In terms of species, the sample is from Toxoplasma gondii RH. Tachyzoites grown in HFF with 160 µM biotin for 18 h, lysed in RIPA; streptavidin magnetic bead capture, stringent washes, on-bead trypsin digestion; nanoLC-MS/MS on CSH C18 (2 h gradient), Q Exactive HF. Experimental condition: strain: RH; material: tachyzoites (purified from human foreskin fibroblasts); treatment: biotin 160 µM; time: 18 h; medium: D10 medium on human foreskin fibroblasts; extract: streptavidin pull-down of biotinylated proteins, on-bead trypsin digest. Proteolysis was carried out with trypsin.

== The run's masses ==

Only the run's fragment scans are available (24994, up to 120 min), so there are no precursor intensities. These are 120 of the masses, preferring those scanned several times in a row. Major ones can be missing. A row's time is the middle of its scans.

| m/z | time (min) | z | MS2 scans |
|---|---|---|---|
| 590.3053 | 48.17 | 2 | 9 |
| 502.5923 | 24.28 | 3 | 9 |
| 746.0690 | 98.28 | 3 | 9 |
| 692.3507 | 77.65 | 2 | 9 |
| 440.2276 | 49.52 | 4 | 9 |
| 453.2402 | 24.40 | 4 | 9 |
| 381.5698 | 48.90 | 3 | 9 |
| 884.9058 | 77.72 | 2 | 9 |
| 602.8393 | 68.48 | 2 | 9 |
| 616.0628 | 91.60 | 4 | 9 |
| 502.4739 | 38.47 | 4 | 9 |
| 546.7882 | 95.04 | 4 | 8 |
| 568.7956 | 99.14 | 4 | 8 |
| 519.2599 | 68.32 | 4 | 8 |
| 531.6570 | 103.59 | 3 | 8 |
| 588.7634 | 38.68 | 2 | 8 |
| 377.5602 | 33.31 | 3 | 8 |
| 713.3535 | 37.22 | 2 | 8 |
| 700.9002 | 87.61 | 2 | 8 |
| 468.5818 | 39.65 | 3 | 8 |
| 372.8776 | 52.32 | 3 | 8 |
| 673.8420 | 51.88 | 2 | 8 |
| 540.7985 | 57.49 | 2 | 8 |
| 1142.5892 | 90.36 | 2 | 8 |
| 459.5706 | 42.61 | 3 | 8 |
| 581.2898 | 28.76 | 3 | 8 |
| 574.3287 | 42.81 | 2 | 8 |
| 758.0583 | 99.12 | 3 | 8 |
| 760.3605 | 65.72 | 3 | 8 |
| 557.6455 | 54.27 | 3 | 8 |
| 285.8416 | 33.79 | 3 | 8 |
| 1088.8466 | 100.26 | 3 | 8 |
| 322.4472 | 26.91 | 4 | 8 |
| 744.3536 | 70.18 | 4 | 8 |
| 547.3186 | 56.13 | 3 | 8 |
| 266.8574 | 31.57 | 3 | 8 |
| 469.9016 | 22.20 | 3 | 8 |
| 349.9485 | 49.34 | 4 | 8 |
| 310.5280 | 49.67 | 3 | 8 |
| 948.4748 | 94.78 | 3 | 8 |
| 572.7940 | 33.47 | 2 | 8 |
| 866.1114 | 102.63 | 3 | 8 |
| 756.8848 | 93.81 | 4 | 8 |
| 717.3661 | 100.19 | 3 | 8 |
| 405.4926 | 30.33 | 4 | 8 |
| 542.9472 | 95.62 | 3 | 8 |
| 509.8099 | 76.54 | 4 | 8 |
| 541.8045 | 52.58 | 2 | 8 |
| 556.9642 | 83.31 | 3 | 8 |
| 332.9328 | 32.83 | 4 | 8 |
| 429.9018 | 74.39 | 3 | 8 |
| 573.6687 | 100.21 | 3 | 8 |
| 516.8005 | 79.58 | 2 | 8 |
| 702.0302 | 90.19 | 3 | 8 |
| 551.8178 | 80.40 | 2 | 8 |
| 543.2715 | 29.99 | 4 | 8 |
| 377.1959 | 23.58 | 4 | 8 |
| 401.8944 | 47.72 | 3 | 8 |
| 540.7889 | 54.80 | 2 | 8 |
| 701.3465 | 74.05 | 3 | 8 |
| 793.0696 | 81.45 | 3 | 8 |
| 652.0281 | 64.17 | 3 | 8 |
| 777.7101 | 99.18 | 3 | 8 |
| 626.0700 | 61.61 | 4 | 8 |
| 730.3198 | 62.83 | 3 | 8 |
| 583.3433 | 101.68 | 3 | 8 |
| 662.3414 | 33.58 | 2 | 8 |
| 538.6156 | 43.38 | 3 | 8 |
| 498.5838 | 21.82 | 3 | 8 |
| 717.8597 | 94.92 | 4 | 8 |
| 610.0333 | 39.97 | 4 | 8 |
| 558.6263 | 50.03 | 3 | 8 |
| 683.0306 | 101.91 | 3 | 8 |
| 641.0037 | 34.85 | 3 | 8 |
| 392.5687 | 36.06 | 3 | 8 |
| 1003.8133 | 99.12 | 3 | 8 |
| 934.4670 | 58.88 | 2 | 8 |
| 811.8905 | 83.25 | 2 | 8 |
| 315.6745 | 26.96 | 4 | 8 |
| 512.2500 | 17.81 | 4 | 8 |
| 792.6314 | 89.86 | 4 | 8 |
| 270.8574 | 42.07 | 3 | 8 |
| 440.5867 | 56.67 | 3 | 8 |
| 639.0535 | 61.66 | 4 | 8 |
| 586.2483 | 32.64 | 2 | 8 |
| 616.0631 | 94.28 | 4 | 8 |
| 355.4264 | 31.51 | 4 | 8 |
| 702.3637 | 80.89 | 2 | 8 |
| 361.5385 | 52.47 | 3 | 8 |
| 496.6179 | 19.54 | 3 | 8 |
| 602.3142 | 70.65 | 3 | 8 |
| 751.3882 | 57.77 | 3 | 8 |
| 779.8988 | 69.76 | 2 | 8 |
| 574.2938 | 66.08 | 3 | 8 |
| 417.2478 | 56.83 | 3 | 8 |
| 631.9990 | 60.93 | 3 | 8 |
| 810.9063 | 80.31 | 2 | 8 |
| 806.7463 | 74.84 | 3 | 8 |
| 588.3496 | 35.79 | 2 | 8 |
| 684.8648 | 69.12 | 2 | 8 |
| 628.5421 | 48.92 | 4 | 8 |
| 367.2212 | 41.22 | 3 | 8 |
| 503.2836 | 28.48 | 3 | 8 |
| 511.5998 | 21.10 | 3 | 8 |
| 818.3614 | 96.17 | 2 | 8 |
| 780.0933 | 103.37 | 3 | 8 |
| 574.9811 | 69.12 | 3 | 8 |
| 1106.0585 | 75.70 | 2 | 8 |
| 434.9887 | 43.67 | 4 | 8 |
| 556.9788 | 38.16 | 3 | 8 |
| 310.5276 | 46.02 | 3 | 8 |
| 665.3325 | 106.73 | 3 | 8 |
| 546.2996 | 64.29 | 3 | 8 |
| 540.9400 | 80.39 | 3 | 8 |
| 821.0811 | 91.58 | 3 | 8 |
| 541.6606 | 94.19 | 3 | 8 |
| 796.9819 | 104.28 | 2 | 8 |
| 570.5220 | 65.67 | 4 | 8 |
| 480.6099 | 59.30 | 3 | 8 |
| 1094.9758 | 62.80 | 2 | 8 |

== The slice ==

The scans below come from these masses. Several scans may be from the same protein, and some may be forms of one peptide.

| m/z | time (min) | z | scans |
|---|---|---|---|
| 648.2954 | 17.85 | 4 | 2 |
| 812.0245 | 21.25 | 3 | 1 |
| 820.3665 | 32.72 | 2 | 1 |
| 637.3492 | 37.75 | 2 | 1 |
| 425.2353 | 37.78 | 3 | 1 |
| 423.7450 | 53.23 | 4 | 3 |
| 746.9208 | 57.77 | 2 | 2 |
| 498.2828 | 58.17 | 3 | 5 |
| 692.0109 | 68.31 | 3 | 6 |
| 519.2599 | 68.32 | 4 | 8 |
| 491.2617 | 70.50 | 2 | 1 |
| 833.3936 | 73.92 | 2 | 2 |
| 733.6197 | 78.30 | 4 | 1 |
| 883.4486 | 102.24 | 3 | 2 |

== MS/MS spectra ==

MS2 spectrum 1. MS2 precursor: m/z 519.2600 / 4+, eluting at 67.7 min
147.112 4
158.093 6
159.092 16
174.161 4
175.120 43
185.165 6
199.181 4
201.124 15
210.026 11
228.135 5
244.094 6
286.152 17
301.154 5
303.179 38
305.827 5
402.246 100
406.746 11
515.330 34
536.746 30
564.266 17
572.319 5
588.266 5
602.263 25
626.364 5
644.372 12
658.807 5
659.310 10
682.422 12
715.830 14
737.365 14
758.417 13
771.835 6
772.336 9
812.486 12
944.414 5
ID: KGDWGNREEMINELVQR (confidence 0.99)
Labelled peaks: 175.120 -> y1 +R, 303.179 -> y2 +Q, 402.246 -> y3 +V, 515.330 -> y4 +L, 644.372 -> y5 +E, 758.417 -> y6 +N, 301.154 -> b3 +KGD, 536.746 -> b9 2+, 602.263 -> b10 2+ +M, 658.807 -> b11 2+ +I, 715.830 -> b12 2+ +N, 158.093 -> y1-NH3, 286.152 -> y2-NH3, 626.364 -> y5-H2O, 771.835 -> b13-NH3 2+, 228.135 -> int IN, 244.094 -> int NE, 159.092 -> Imm-W, 772.336 -> b13-NH3 2+ 13C

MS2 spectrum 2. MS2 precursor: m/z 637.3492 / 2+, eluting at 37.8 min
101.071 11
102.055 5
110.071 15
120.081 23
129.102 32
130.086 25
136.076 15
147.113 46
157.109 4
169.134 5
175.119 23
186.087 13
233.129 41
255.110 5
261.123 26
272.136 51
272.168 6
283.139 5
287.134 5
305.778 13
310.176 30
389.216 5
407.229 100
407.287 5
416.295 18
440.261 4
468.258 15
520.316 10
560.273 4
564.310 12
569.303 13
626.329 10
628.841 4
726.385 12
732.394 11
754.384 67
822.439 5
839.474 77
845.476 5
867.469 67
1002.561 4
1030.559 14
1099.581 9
ID: RDPVTGQLPYK (confidence 0.99)
Labelled peaks: 147.113 -> y1 +K, 310.176 -> y2 +Y, 407.229 -> y3 +P, 520.316 -> y4 +L, 1002.561 -> y9, 272.136 -> b2 +RD, 468.258 -> b4 +PV, 569.303 -> b5 +T, 626.329 -> b6 +G, 754.384 -> b7 +Q, 867.469 -> b8 +L, 129.102 -> y1-H2O, 130.086 -> y1-NH3, 389.216 -> y3-H2O, 1099.581 -> y10-H2O, 255.110 -> b2-NH3, 440.261 -> a4, 726.385 -> a7, 839.474 -> a8, 628.841 -> p-NH3 2+, 186.087 -> int GQ, 233.129 -> int PY-CO, 261.123 -> int PY, 287.134 -> int TGQ, 101.071 -> Imm-Q, 136.076 -> Imm-Y

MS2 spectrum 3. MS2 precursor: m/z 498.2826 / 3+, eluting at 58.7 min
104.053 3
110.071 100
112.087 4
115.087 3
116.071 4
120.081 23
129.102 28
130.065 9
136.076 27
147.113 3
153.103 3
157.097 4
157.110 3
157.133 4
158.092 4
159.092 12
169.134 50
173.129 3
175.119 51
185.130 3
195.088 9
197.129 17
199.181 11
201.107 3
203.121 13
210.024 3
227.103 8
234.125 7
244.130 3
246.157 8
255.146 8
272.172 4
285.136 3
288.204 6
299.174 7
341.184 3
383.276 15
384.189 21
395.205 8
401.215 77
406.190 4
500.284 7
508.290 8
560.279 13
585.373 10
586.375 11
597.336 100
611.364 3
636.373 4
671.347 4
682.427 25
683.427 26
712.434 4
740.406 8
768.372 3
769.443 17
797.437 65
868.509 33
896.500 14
ID: LLRPMEGVPVPER (confidence 0.99)
Labelled peaks: 175.119 -> y1 +R, 401.215 -> y3 +PE, 201.107 -> y3 2+, 500.284 -> y4 +V, 597.336 -> y5 +P, 299.174 -> y5 2+, 383.276 -> b3 +LLR, 611.364 -> b5 +PM, 740.406 -> b6 +E, 797.437 -> b7 +G, 896.500 -> b8 +V, 157.110 -> y1-H2O, 158.092 -> y1-NH3, 384.189 -> y3-NH3, 199.181 -> a2, 769.443 -> a7, 868.509 -> a8, 129.102 -> int GV-CO, 157.097 -> int GV, 169.134 -> int VP-CO, 197.129 -> int VP, 227.103 -> int PE, 104.053 -> Imm-M, 112.087 -> Imm-R-NH3

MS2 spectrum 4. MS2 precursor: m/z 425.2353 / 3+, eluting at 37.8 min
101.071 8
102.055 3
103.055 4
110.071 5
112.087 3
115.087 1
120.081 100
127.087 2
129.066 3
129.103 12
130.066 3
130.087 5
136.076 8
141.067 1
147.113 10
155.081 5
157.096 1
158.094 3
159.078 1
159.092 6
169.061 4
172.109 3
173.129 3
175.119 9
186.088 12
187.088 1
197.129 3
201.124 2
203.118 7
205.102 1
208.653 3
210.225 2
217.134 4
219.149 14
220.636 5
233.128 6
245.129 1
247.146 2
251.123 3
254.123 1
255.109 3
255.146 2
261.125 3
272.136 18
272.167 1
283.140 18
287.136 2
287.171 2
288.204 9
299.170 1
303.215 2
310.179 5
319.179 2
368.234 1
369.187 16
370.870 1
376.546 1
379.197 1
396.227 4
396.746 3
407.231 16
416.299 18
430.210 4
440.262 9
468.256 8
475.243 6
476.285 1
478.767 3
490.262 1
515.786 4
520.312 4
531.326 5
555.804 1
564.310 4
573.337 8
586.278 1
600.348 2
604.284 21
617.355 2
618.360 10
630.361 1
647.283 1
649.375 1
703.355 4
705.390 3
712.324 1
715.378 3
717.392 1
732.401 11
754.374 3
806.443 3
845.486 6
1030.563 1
Same neutral mass as scan 2, at another charge and at about the same time. Shared peaks include scan 2's b2, b4, b7, y1, y2, y3 and y4.
ID: RDPVTGQLPYK (confidence 0.99)
Labelled peaks: 147.113 -> y1 +K, 310.179 -> y2 +Y, 407.231 -> y3 +P, 520.312 -> y4 +L, 705.390 -> y6 +GQ, 806.443 -> y7 +T, 272.136 -> b2 +RD, 369.187 -> b3 +P, 468.256 -> b4 +V, 754.374 -> b7 +TGQ, 129.103 -> y1-H2O, 130.087 -> y1-NH3, 254.123 -> b2-H2O, 255.109 -> b2-NH3, 440.262 -> a4, 101.071 -> Imm-Q, 112.087 -> Imm-R-NH3, 136.076 -> Imm-Y
Likely interfering peptide: FPGQLNSDLRK/3 at m/z 425.57, with 245.129 -> b2, 303.215 -> y2, 416.299 -> y3, 430.210 -> b4, 531.326 -> y4, 618.360 -> y5, 732.401 -> y6, 845.486 -> y7, 1030.563 -> y9

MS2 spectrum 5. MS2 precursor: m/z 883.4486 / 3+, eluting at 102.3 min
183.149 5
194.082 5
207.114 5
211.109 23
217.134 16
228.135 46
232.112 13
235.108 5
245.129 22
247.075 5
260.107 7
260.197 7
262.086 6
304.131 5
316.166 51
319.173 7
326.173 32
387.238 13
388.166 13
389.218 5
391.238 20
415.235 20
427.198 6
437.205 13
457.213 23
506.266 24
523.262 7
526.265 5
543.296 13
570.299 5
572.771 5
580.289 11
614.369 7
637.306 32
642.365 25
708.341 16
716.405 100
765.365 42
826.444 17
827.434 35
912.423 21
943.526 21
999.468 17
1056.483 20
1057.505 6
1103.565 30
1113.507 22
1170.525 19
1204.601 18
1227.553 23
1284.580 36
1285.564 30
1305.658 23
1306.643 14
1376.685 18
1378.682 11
ID: VQPFAVGGLSGC[+57.0215]VATTC[+57.0215]VQPIDMIK (confidence 0.99)
Labelled peaks: 260.197 -> y2 +IK, 391.238 -> y3 +M, 506.266 -> y4 +D, 716.405 -> y6 +PI, 943.526 -> y8 +VQ, 1103.565 -> y9 +C[+57.0215], 1204.601 -> y10 +T, 1305.658 -> y11 +T, 1376.685 -> y12 +A, 228.135 -> b2 +VQ, 543.296 -> b5 +PFA, 642.365 -> b6 +V, 826.444 -> y7-H2O, 827.434 -> y7-NH3, 211.109 -> b2-NH3, 526.265 -> b5-NH3, 614.369 -> a6, 217.134 -> int PF-CO, 232.112 -> int C[+57.0215]V-CO, 245.129 -> int PF, 247.075 -> int DM, 260.107 -> int C[+57.0215]V, 262.086 -> int TC[+57.0215], 316.166 -> int PFA, 326.173 -> int PID, 388.166 -> int C[+57.0215]VQ, 415.235 -> int PFAV, 457.213 -> int PIDM, 570.299 -> int PIDMI
Likely interfering peptide: FSSC[+57.0215]GGGGGSFGAGGGFGSR/2 at m/z 883.37, with 235.108 -> b2, 319.173 -> y3, 523.262 -> y5, 580.289 -> y6, 637.306 -> y7, 708.341 -> y8, 765.365 -> y9, 999.468 -> y11, 1056.483 -> y12, 1113.507 -> y13, 1170.525 -> y14, 1227.553 -> y15, 1284.580 -> y16

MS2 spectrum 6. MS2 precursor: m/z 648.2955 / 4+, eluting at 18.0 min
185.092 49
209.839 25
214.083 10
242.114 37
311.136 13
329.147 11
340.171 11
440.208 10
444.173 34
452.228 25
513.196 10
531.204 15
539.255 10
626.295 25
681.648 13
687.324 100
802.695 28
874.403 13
ID: SPGSSDPSQGSPTSRPGEAETSC[+57.0215]RR (confidence 0.90)
Labelled peaks: 340.171 -> y5 2+, 440.208 -> y7 2+ +AE, 874.403 -> y16 2+, 687.324 -> y19 3+ +PSQ, 802.695 -> y23 3+, 185.092 -> b2 +SP, 242.114 -> b3 +G, 329.147 -> b4 +S, 531.204 -> b6 +SD, 311.136 -> b4-H2O, 513.196 -> b6-H2O, 444.173 -> int PGSSD

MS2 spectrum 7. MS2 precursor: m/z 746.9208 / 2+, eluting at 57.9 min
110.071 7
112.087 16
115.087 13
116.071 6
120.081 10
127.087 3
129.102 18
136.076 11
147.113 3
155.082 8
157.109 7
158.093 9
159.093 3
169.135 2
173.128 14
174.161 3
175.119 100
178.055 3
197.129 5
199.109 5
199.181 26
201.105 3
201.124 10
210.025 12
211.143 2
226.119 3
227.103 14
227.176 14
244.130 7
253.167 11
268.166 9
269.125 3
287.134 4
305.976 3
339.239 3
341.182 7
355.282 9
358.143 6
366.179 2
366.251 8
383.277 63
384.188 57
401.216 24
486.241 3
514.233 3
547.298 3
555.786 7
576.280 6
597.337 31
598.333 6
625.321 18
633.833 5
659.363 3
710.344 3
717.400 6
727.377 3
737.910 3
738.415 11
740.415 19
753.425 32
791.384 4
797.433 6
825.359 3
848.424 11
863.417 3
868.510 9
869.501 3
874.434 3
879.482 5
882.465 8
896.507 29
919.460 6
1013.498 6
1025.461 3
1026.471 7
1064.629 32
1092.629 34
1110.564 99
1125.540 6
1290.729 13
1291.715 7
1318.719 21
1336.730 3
Same neutral mass as scan 3, in a different charge state. Recurring here: that scan's b3, b6, b7, b8, y1, y3 and y5.
ID: LLRPMEGVPVPER (confidence 0.99)
Labelled peaks: 175.119 -> y1 +R, 401.216 -> y3 +PE, 597.337 -> y5 +PV, 753.425 -> y7 +GV, 882.465 -> y8 +E, 1013.498 -> y9 +M, 1110.564 -> y10 +P, 555.786 -> y10 2+, 633.833 -> y11 2+ +R, 227.176 -> b2 +LL, 383.277 -> b3 +R, 740.415 -> b6 +PME, 797.433 -> b7 +G, 896.507 -> b8 +V, 1092.629 -> b10 +PV, 1318.719 -> b12 +PE, 157.109 -> y1-H2O, 158.093 -> y1-NH3, 287.134 -> y2-NH3, 384.188 -> y3-NH3, 625.321 -> y11-NH3 2+, 366.251 -> b3-NH3, 879.482 -> b8-NH3, 199.181 -> a2, 355.282 -> a3, 868.510 -> a8, 1064.629 -> a10, 1290.729 -> a12, 737.910 -> p-H2O 2+, 738.415 -> p-NH3 2+, 169.135 -> int VP-CO, 197.129 -> int VP, 199.109 -> int PE-CO, 227.103 -> int PE, 358.143 -> int PME, 514.233 -> int PMEGV, 112.087 -> Imm-R-NH3

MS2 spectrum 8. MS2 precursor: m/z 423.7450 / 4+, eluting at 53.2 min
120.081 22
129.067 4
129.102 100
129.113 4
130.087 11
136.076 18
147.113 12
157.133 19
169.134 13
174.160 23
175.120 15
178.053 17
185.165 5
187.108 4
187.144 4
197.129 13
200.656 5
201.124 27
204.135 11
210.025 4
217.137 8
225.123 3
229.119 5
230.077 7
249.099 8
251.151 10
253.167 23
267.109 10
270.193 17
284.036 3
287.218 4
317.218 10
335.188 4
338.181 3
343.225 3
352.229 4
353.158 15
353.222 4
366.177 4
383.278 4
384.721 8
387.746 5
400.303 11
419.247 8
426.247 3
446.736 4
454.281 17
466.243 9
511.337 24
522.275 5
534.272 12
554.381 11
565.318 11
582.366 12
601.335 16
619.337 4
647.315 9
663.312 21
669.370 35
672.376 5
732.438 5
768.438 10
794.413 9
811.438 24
ID: IRLQANDIVSQHLGK (confidence 0.99)
Labelled peaks: 147.113 -> y1 +K, 204.135 -> y2 +G, 317.218 -> y3 +L, 454.281 -> y4 +H, 669.370 -> y6 +SQ, 335.188 -> y6 2+, 768.438 -> y7 +V, 384.721 -> y7 2+, 270.193 -> b2 +IR, 383.278 -> b3 +L, 511.337 -> b4 +Q, 582.366 -> b5 +A, 811.438 -> b7 +ND, 129.102 -> y1-H2O, 130.087 -> y1-NH3, 187.108 -> y2-NH3, 565.318 -> y5-NH3, 253.167 -> b2-NH3, 794.413 -> b7-NH3, 554.381 -> a5, 419.247 -> p-H2O 4+, 353.158 -> int SQH, 466.243 -> int SQHL, 129.113 -> Imm-R

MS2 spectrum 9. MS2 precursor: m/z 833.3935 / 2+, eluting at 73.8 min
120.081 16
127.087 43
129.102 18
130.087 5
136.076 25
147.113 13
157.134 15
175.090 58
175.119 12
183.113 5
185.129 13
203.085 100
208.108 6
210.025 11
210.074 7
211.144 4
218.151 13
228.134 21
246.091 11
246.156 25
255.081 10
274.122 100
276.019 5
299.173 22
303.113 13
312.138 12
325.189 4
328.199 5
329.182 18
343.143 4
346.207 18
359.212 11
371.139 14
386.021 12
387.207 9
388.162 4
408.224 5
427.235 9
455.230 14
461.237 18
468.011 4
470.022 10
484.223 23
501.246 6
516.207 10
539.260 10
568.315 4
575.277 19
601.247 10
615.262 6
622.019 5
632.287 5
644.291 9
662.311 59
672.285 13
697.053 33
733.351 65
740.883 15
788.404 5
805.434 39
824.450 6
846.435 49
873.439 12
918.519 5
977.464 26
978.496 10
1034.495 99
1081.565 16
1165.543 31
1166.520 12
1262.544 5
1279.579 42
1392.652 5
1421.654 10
ID: AMALNMGMLASNDQAK (confidence 0.99)
Labelled peaks: 147.113 -> y1 +K, 218.151 -> y2 +A, 346.207 -> y3 +Q, 461.237 -> y4 +D, 575.277 -> y5 +N, 662.311 -> y6 +S, 733.351 -> y7 +A, 846.435 -> y8 +L, 977.464 -> y9 +M, 1034.495 -> y10 +G, 1165.543 -> y11 +M, 1279.579 -> y12 +N, 1392.652 -> y13 +L, 203.085 -> b2 +AM, 274.122 -> b3 +A, 387.207 -> b4 +L, 501.246 -> b5 +N, 632.287 -> b6 +M, 129.102 -> y1-H2O, 130.087 -> y1-NH3, 328.199 -> y3-H2O, 329.182 -> y3-NH3, 644.291 -> y6-H2O, 1262.544 -> y12-NH3, 484.223 -> b5-NH3, 615.262 -> b6-NH3, 672.285 -> b7-NH3, 175.090 -> a2, 359.212 -> a4, 157.134 -> int AL-CO, 185.129 -> int AL, 228.134 -> int LN, 246.091 -> int NM, 299.173 -> int ALN, 303.113 -> int NMG

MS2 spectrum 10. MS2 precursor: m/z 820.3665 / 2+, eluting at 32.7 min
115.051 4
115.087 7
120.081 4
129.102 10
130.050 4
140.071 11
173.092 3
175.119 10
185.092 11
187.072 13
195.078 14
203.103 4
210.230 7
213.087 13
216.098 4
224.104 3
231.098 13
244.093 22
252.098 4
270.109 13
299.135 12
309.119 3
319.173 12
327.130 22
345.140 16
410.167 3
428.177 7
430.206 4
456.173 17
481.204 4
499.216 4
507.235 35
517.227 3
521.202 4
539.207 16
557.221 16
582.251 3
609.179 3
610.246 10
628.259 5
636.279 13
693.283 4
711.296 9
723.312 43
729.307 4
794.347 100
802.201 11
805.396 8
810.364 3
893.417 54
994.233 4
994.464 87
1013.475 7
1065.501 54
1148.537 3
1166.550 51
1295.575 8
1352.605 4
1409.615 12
ID: ETGGETATVASEGMGSR (confidence 0.99)
Labelled peaks: 175.119 -> y1 +R, 319.173 -> y3 +GS, 507.235 -> y5 +GM, 636.279 -> y6 +E, 723.312 -> y7 +S, 794.347 -> y8 +A, 893.417 -> y9 +V, 994.464 -> y10 +T, 1065.501 -> y11 +A, 1166.550 -> y12 +T, 1352.605 -> y14 +GE, 231.098 -> b2 +ET, 345.140 -> b4 +GG, 1148.537 -> y12-H2O, 213.087 -> b2-H2O, 270.109 -> b3-H2O, 327.130 -> b4-H2O, 456.173 -> b5-H2O, 557.221 -> b6-H2O, 628.259 -> b7-H2O, 729.307 -> b8-H2O, 203.103 -> a2, 115.051 -> int GG, 173.092 -> int TA, 187.072 -> int GE, 216.098 -> int TGG, 244.093 -> int GGE

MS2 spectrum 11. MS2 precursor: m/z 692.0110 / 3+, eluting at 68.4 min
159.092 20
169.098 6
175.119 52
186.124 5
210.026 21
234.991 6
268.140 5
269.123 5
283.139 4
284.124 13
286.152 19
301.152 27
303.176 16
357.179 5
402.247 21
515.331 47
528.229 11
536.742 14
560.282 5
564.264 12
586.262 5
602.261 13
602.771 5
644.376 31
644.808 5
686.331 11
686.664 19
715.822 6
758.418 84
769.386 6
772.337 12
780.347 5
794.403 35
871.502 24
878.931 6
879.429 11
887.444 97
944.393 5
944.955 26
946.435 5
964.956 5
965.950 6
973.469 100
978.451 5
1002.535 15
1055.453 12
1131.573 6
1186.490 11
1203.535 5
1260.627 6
The same neutral mass as scan 1, in a different charge state. Shared peaks include scan 1's b10 2+, b12 2+, y1, y2, y3, y4, y5 and y6.
ID: KGDWGNREEMINELVQR (confidence 0.99)
Labelled peaks: 175.119 -> y1 +R, 303.176 -> y2 +Q, 402.247 -> y3 +V, 515.331 -> y4 +L, 644.376 -> y5 +E, 758.418 -> y6 +N, 871.502 -> y7 +I, 1002.535 -> y8 +M, 1131.573 -> y9 +E, 1260.627 -> y10 +E, 794.403 -> y13 2+ +GNR, 887.444 -> y14 2+ +W, 944.955 -> y15 2+ +D, 973.469 -> y16 2+ +G, 186.124 -> b2 +KG, 301.152 -> b3 +D, 536.742 -> b9 2+, 1203.535 -> b10 +M, 602.261 -> b10 2+, 715.822 -> b12 2+ +IN, 780.347 -> b13 2+ +E, 286.152 -> y2-NH3, 878.931 -> y14-NH3 2+, 964.956 -> y16-NH3 2+, 169.098 -> b2-NH3, 283.139 -> b3-H2O, 284.124 -> b3-NH3, 1055.453 -> b9-NH3, 528.229 -> b9-NH3 2+, 1186.490 -> b10-NH3, 686.331 -> p-NH3 3+, 357.179 -> int INE, 159.092 -> Imm-W, 686.664 -> p-NH3 3+ 13C, 879.429 -> y14-NH3 2+ 13C

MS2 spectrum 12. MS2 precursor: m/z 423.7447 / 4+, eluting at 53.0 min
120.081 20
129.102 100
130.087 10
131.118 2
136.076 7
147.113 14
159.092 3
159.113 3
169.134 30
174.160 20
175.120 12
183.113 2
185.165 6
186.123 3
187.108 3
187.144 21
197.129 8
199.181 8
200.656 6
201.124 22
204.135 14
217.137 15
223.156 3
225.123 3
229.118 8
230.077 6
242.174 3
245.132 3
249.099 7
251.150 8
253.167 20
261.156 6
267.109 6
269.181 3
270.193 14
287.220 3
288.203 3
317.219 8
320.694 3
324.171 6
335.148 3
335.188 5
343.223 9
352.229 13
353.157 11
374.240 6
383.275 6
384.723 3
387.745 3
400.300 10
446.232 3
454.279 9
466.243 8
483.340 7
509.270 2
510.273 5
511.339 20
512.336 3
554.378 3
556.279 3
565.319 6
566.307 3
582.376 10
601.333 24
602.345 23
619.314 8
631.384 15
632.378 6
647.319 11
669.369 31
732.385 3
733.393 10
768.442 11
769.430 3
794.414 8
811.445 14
Same precursor as scan 8 and at about the same time. Recurring here: that scan's y1, y2, y3, y4, y6, y6 2+, y7 and y7 2+.
ID: IRLQANDIVSQHLGK (confidence 0.99)
Labelled peaks: 147.113 -> y1 +K, 204.135 -> y2 +G, 317.219 -> y3 +L, 159.113 -> y3 2+, 454.279 -> y4 +H, 669.369 -> y6 +SQ, 335.188 -> y6 2+, 768.442 -> y7 +V, 384.723 -> y7 2+, 270.193 -> b2 +IR, 383.275 -> b3 +L, 511.339 -> b4 +Q, 582.376 -> b5 +A, 811.445 -> b7 +ND, 129.102 -> y1-H2O, 130.087 -> y1-NH3, 186.123 -> y2-H2O, 187.108 -> y2-NH3, 253.167 -> b2-NH3, 794.414 -> b7-NH3, 483.340 -> a4, 554.378 -> a5, 335.148 -> int SQH-H2O, 353.157 -> int SQH, 466.243 -> int SQHL

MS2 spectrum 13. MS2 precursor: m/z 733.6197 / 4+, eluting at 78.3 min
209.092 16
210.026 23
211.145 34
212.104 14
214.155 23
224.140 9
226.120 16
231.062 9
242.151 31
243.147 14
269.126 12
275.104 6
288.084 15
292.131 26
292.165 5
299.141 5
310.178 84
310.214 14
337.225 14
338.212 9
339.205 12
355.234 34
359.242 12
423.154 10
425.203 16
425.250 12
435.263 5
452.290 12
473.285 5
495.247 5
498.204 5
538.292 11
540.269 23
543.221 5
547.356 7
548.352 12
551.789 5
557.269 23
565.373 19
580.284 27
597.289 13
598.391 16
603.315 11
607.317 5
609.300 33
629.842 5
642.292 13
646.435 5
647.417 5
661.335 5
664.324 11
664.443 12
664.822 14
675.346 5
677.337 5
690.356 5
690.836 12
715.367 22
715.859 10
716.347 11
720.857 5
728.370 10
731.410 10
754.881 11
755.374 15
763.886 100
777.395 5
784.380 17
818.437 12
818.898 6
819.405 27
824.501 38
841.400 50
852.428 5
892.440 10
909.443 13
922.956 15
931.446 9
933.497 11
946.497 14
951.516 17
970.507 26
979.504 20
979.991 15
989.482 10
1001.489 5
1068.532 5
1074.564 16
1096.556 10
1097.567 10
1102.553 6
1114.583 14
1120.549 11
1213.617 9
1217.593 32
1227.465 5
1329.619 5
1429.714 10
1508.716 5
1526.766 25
ID: QLLPLVDDGYYQPSESRPPTHLDYK (confidence 0.99)
Labelled peaks: 310.178 -> y2 +YK, 425.203 -> y3 +D, 538.292 -> y4 +L, 675.346 -> y5 +H, 970.507 -> y8 +PPT, 1213.617 -> y10 +SR, 607.317 -> y10 2+, 1429.714 -> y12 +SE, 715.367 -> y12 2+, 1526.766 -> y13 +P, 763.886 -> y13 2+, 909.443 -> y15 2+ +YQ, 242.151 -> b2 +QL, 355.234 -> b3 +L, 452.290 -> b4 +P, 565.373 -> b5 +L, 664.443 -> b6 +V, 951.516 -> b9 +DDG, 1114.583 -> b10 +Y, 292.165 -> y2-H2O, 754.881 -> y13-H2O 2+, 755.374 -> y13-NH3 2+, 818.898 -> y14-H2O 2+, 819.405 -> y14-NH3 2+, 224.140 -> b2-H2O, 337.225 -> b3-H2O, 338.212 -> b3-NH3, 435.263 -> b4-NH3, 547.356 -> b5-H2O, 548.352 -> b5-NH3, 646.435 -> b6-H2O, 647.417 -> b6-NH3, 933.497 -> b9-H2O, 1096.556 -> b10-H2O, 1097.567 -> b10-NH3, 1120.549 -> b20-NH3 2+, 214.155 -> a2, 211.145 -> int LP, 226.120 -> int QP, 231.062 -> int DD, 288.084 -> int DDG, 292.131 -> int YQ, 310.214 -> int PLV, 540.269 -> int PLVDD, 557.269 -> int PSESR, 597.289 -> int PLVDDG, 661.335 -> int PPTHLD

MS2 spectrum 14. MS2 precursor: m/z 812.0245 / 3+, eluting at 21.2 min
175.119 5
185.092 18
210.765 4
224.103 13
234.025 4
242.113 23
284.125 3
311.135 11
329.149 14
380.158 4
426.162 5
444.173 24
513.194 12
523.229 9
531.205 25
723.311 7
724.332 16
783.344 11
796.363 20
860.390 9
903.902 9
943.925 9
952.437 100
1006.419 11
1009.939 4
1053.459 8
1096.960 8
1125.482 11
Against scan 6, this peptide measures about 156.10 Da lighter. Recurring here: scan 6's b2, b3, b4 and b6. Moved by the same mass, divided by the ion's charge: that scan's y16 2+ to 796.363 (y15 2+ here).
ID: SPGSSDPSQGSPTSRPGEAETSC[+57.0215]R (confidence 0.99)
Labelled peaks: 175.119 -> y1 +R, 523.229 -> y4 +TSC[+57.0215], 723.311 -> y6 +AE, 1006.419 -> y9 +PGE, 724.332 -> y13 2+, 796.363 -> y15 2+ +GS, 860.390 -> y16 2+ +Q, 903.902 -> y17 2+ +S, 952.437 -> y18 2+ +P, 1009.939 -> y19 2+ +D, 1053.459 -> y20 2+ +S, 1096.960 -> y21 2+ +S, 1125.482 -> y22 2+ +G, 185.092 -> b2 +SP, 242.113 -> b3 +G, 329.149 -> b4 +S, 531.205 -> b6 +SD, 943.925 -> y18-NH3 2+, 224.103 -> b3-H2O, 311.135 -> b4-H2O, 513.194 -> b6-H2O, 783.344 -> b17-NH3 2+, 284.125 -> int PGE, 444.173 -> int PGSSD

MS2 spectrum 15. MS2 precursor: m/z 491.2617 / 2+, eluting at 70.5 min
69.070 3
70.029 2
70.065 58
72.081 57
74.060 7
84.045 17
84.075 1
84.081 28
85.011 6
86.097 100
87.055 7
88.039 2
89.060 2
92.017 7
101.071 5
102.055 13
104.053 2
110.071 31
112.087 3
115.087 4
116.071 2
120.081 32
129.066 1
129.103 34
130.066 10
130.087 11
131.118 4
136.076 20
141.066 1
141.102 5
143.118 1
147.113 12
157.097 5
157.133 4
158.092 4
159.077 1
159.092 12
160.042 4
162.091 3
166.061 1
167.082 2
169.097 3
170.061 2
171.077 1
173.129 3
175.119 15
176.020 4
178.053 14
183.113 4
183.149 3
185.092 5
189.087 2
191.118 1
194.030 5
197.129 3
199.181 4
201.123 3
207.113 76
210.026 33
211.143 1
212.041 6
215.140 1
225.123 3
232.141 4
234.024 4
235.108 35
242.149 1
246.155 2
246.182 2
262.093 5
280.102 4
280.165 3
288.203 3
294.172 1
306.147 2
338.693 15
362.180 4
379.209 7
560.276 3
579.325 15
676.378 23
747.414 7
ID: SFAPSLFGR (confidence 0.99)
Labelled peaks: 175.119 -> y1 +R, 232.141 -> y2 +G, 379.209 -> y3 +F, 579.325 -> y5 +SL, 676.378 -> y6 +P, 338.693 -> y6 2+, 747.414 -> y7 +A, 235.108 -> b2 +SF, 306.147 -> b3 +A, 158.092 -> y1-NH3, 362.180 -> y3-NH3, 207.113 -> a2, 141.102 -> int AP-CO, 157.097 -> int PS-CO, 167.082 -> int PS-H2O, 169.097 -> int AP, 173.129 -> int SL-CO, 183.113 -> int SL-H2O, 185.092 -> int PS, 201.123 -> int SL, 70.065 -> Imm-P, 86.097 -> Imm-L/I, 112.087 -> Imm-R-NH3, 120.081 -> Imm-F

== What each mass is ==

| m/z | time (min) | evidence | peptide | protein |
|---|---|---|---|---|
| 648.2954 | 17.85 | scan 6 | SPGSSDPSQGSPTSRPGEAETSC[+57.0215]RR | Putative transmembrane protein (B6K8J1) |
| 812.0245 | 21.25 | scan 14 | SPGSSDPSQGSPTSRPGEAETSC[+57.0215]R | Putative transmembrane protein (B6K8J1) |
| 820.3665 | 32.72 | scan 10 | ETGGETATVASEGMGSR | Putative transmembrane protein (B6K8J1) |
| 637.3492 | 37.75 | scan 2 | RDPVTGQLPYK | 2-oxoglutarate/malate translocase OMT (B6KDT4) |
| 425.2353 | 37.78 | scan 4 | RDPVTGQLPYK | 2-oxoglutarate/malate translocase OMT (B6KDT4) |
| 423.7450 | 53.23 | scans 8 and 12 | IRLQANDIVSQHLGK | Ribosomal protein RPL7 (B9PIY5) |
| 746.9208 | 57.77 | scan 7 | LLRPMEGVPVPER | Ribosomal protein RPL7 (B9PIY5) |
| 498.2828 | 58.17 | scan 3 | LLRPMEGVPVPER | Ribosomal protein RPL7 (B9PIY5) |
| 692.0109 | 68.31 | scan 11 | KGDWGNREEMINELVQR | Ribosomal protein RPL7 (B9PIY5) |
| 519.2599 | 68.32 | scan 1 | KGDWGNREEMINELVQR | Ribosomal protein RPL7 (B9PIY5) |
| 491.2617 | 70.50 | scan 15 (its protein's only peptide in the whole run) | SFAPSLFGR | DNA helicase (A0A125YPL0) (rests on one peptide) |
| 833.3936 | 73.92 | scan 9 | AMALNMGMLASNDQAK | 2-oxoglutarate/malate translocase OMT (B6KDT4) |
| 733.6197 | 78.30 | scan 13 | QLLPLVDDGYYQPSESRPPTHLDYK | Putative transmembrane protein (B9Q1A5) |
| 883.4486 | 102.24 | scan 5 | VQPFAVGGLSGC[+57.0215]VATTC[+57.0215]VQPIDMIK | 2-oxoglutarate/malate translocase OMT (B6KDT4) |

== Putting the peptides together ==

- Scans 1, 3, 7, 8, 11 and 12: 3 peptides of Ribosomal protein RPL7 (TGVEG_314810, B9PIY5). These scans cover residues 9-21, 175-189 and 240-256 of its 258 residues.
- Scans 2, 4, 5 and 9: 3 peptides of 2-oxoglutarate/malate translocase OMT (BN1205_021420, B6KDT4). These scans cover residues 28-52, 201-216 and 260-270 of its 323 residues.
- Scans 6, 10 and 14: 3 peptides of Putative transmembrane protein (BN1205_095330, B6K8J1). These scans cover residues 3275-3299 and 3378-3394 of its 4690 residues.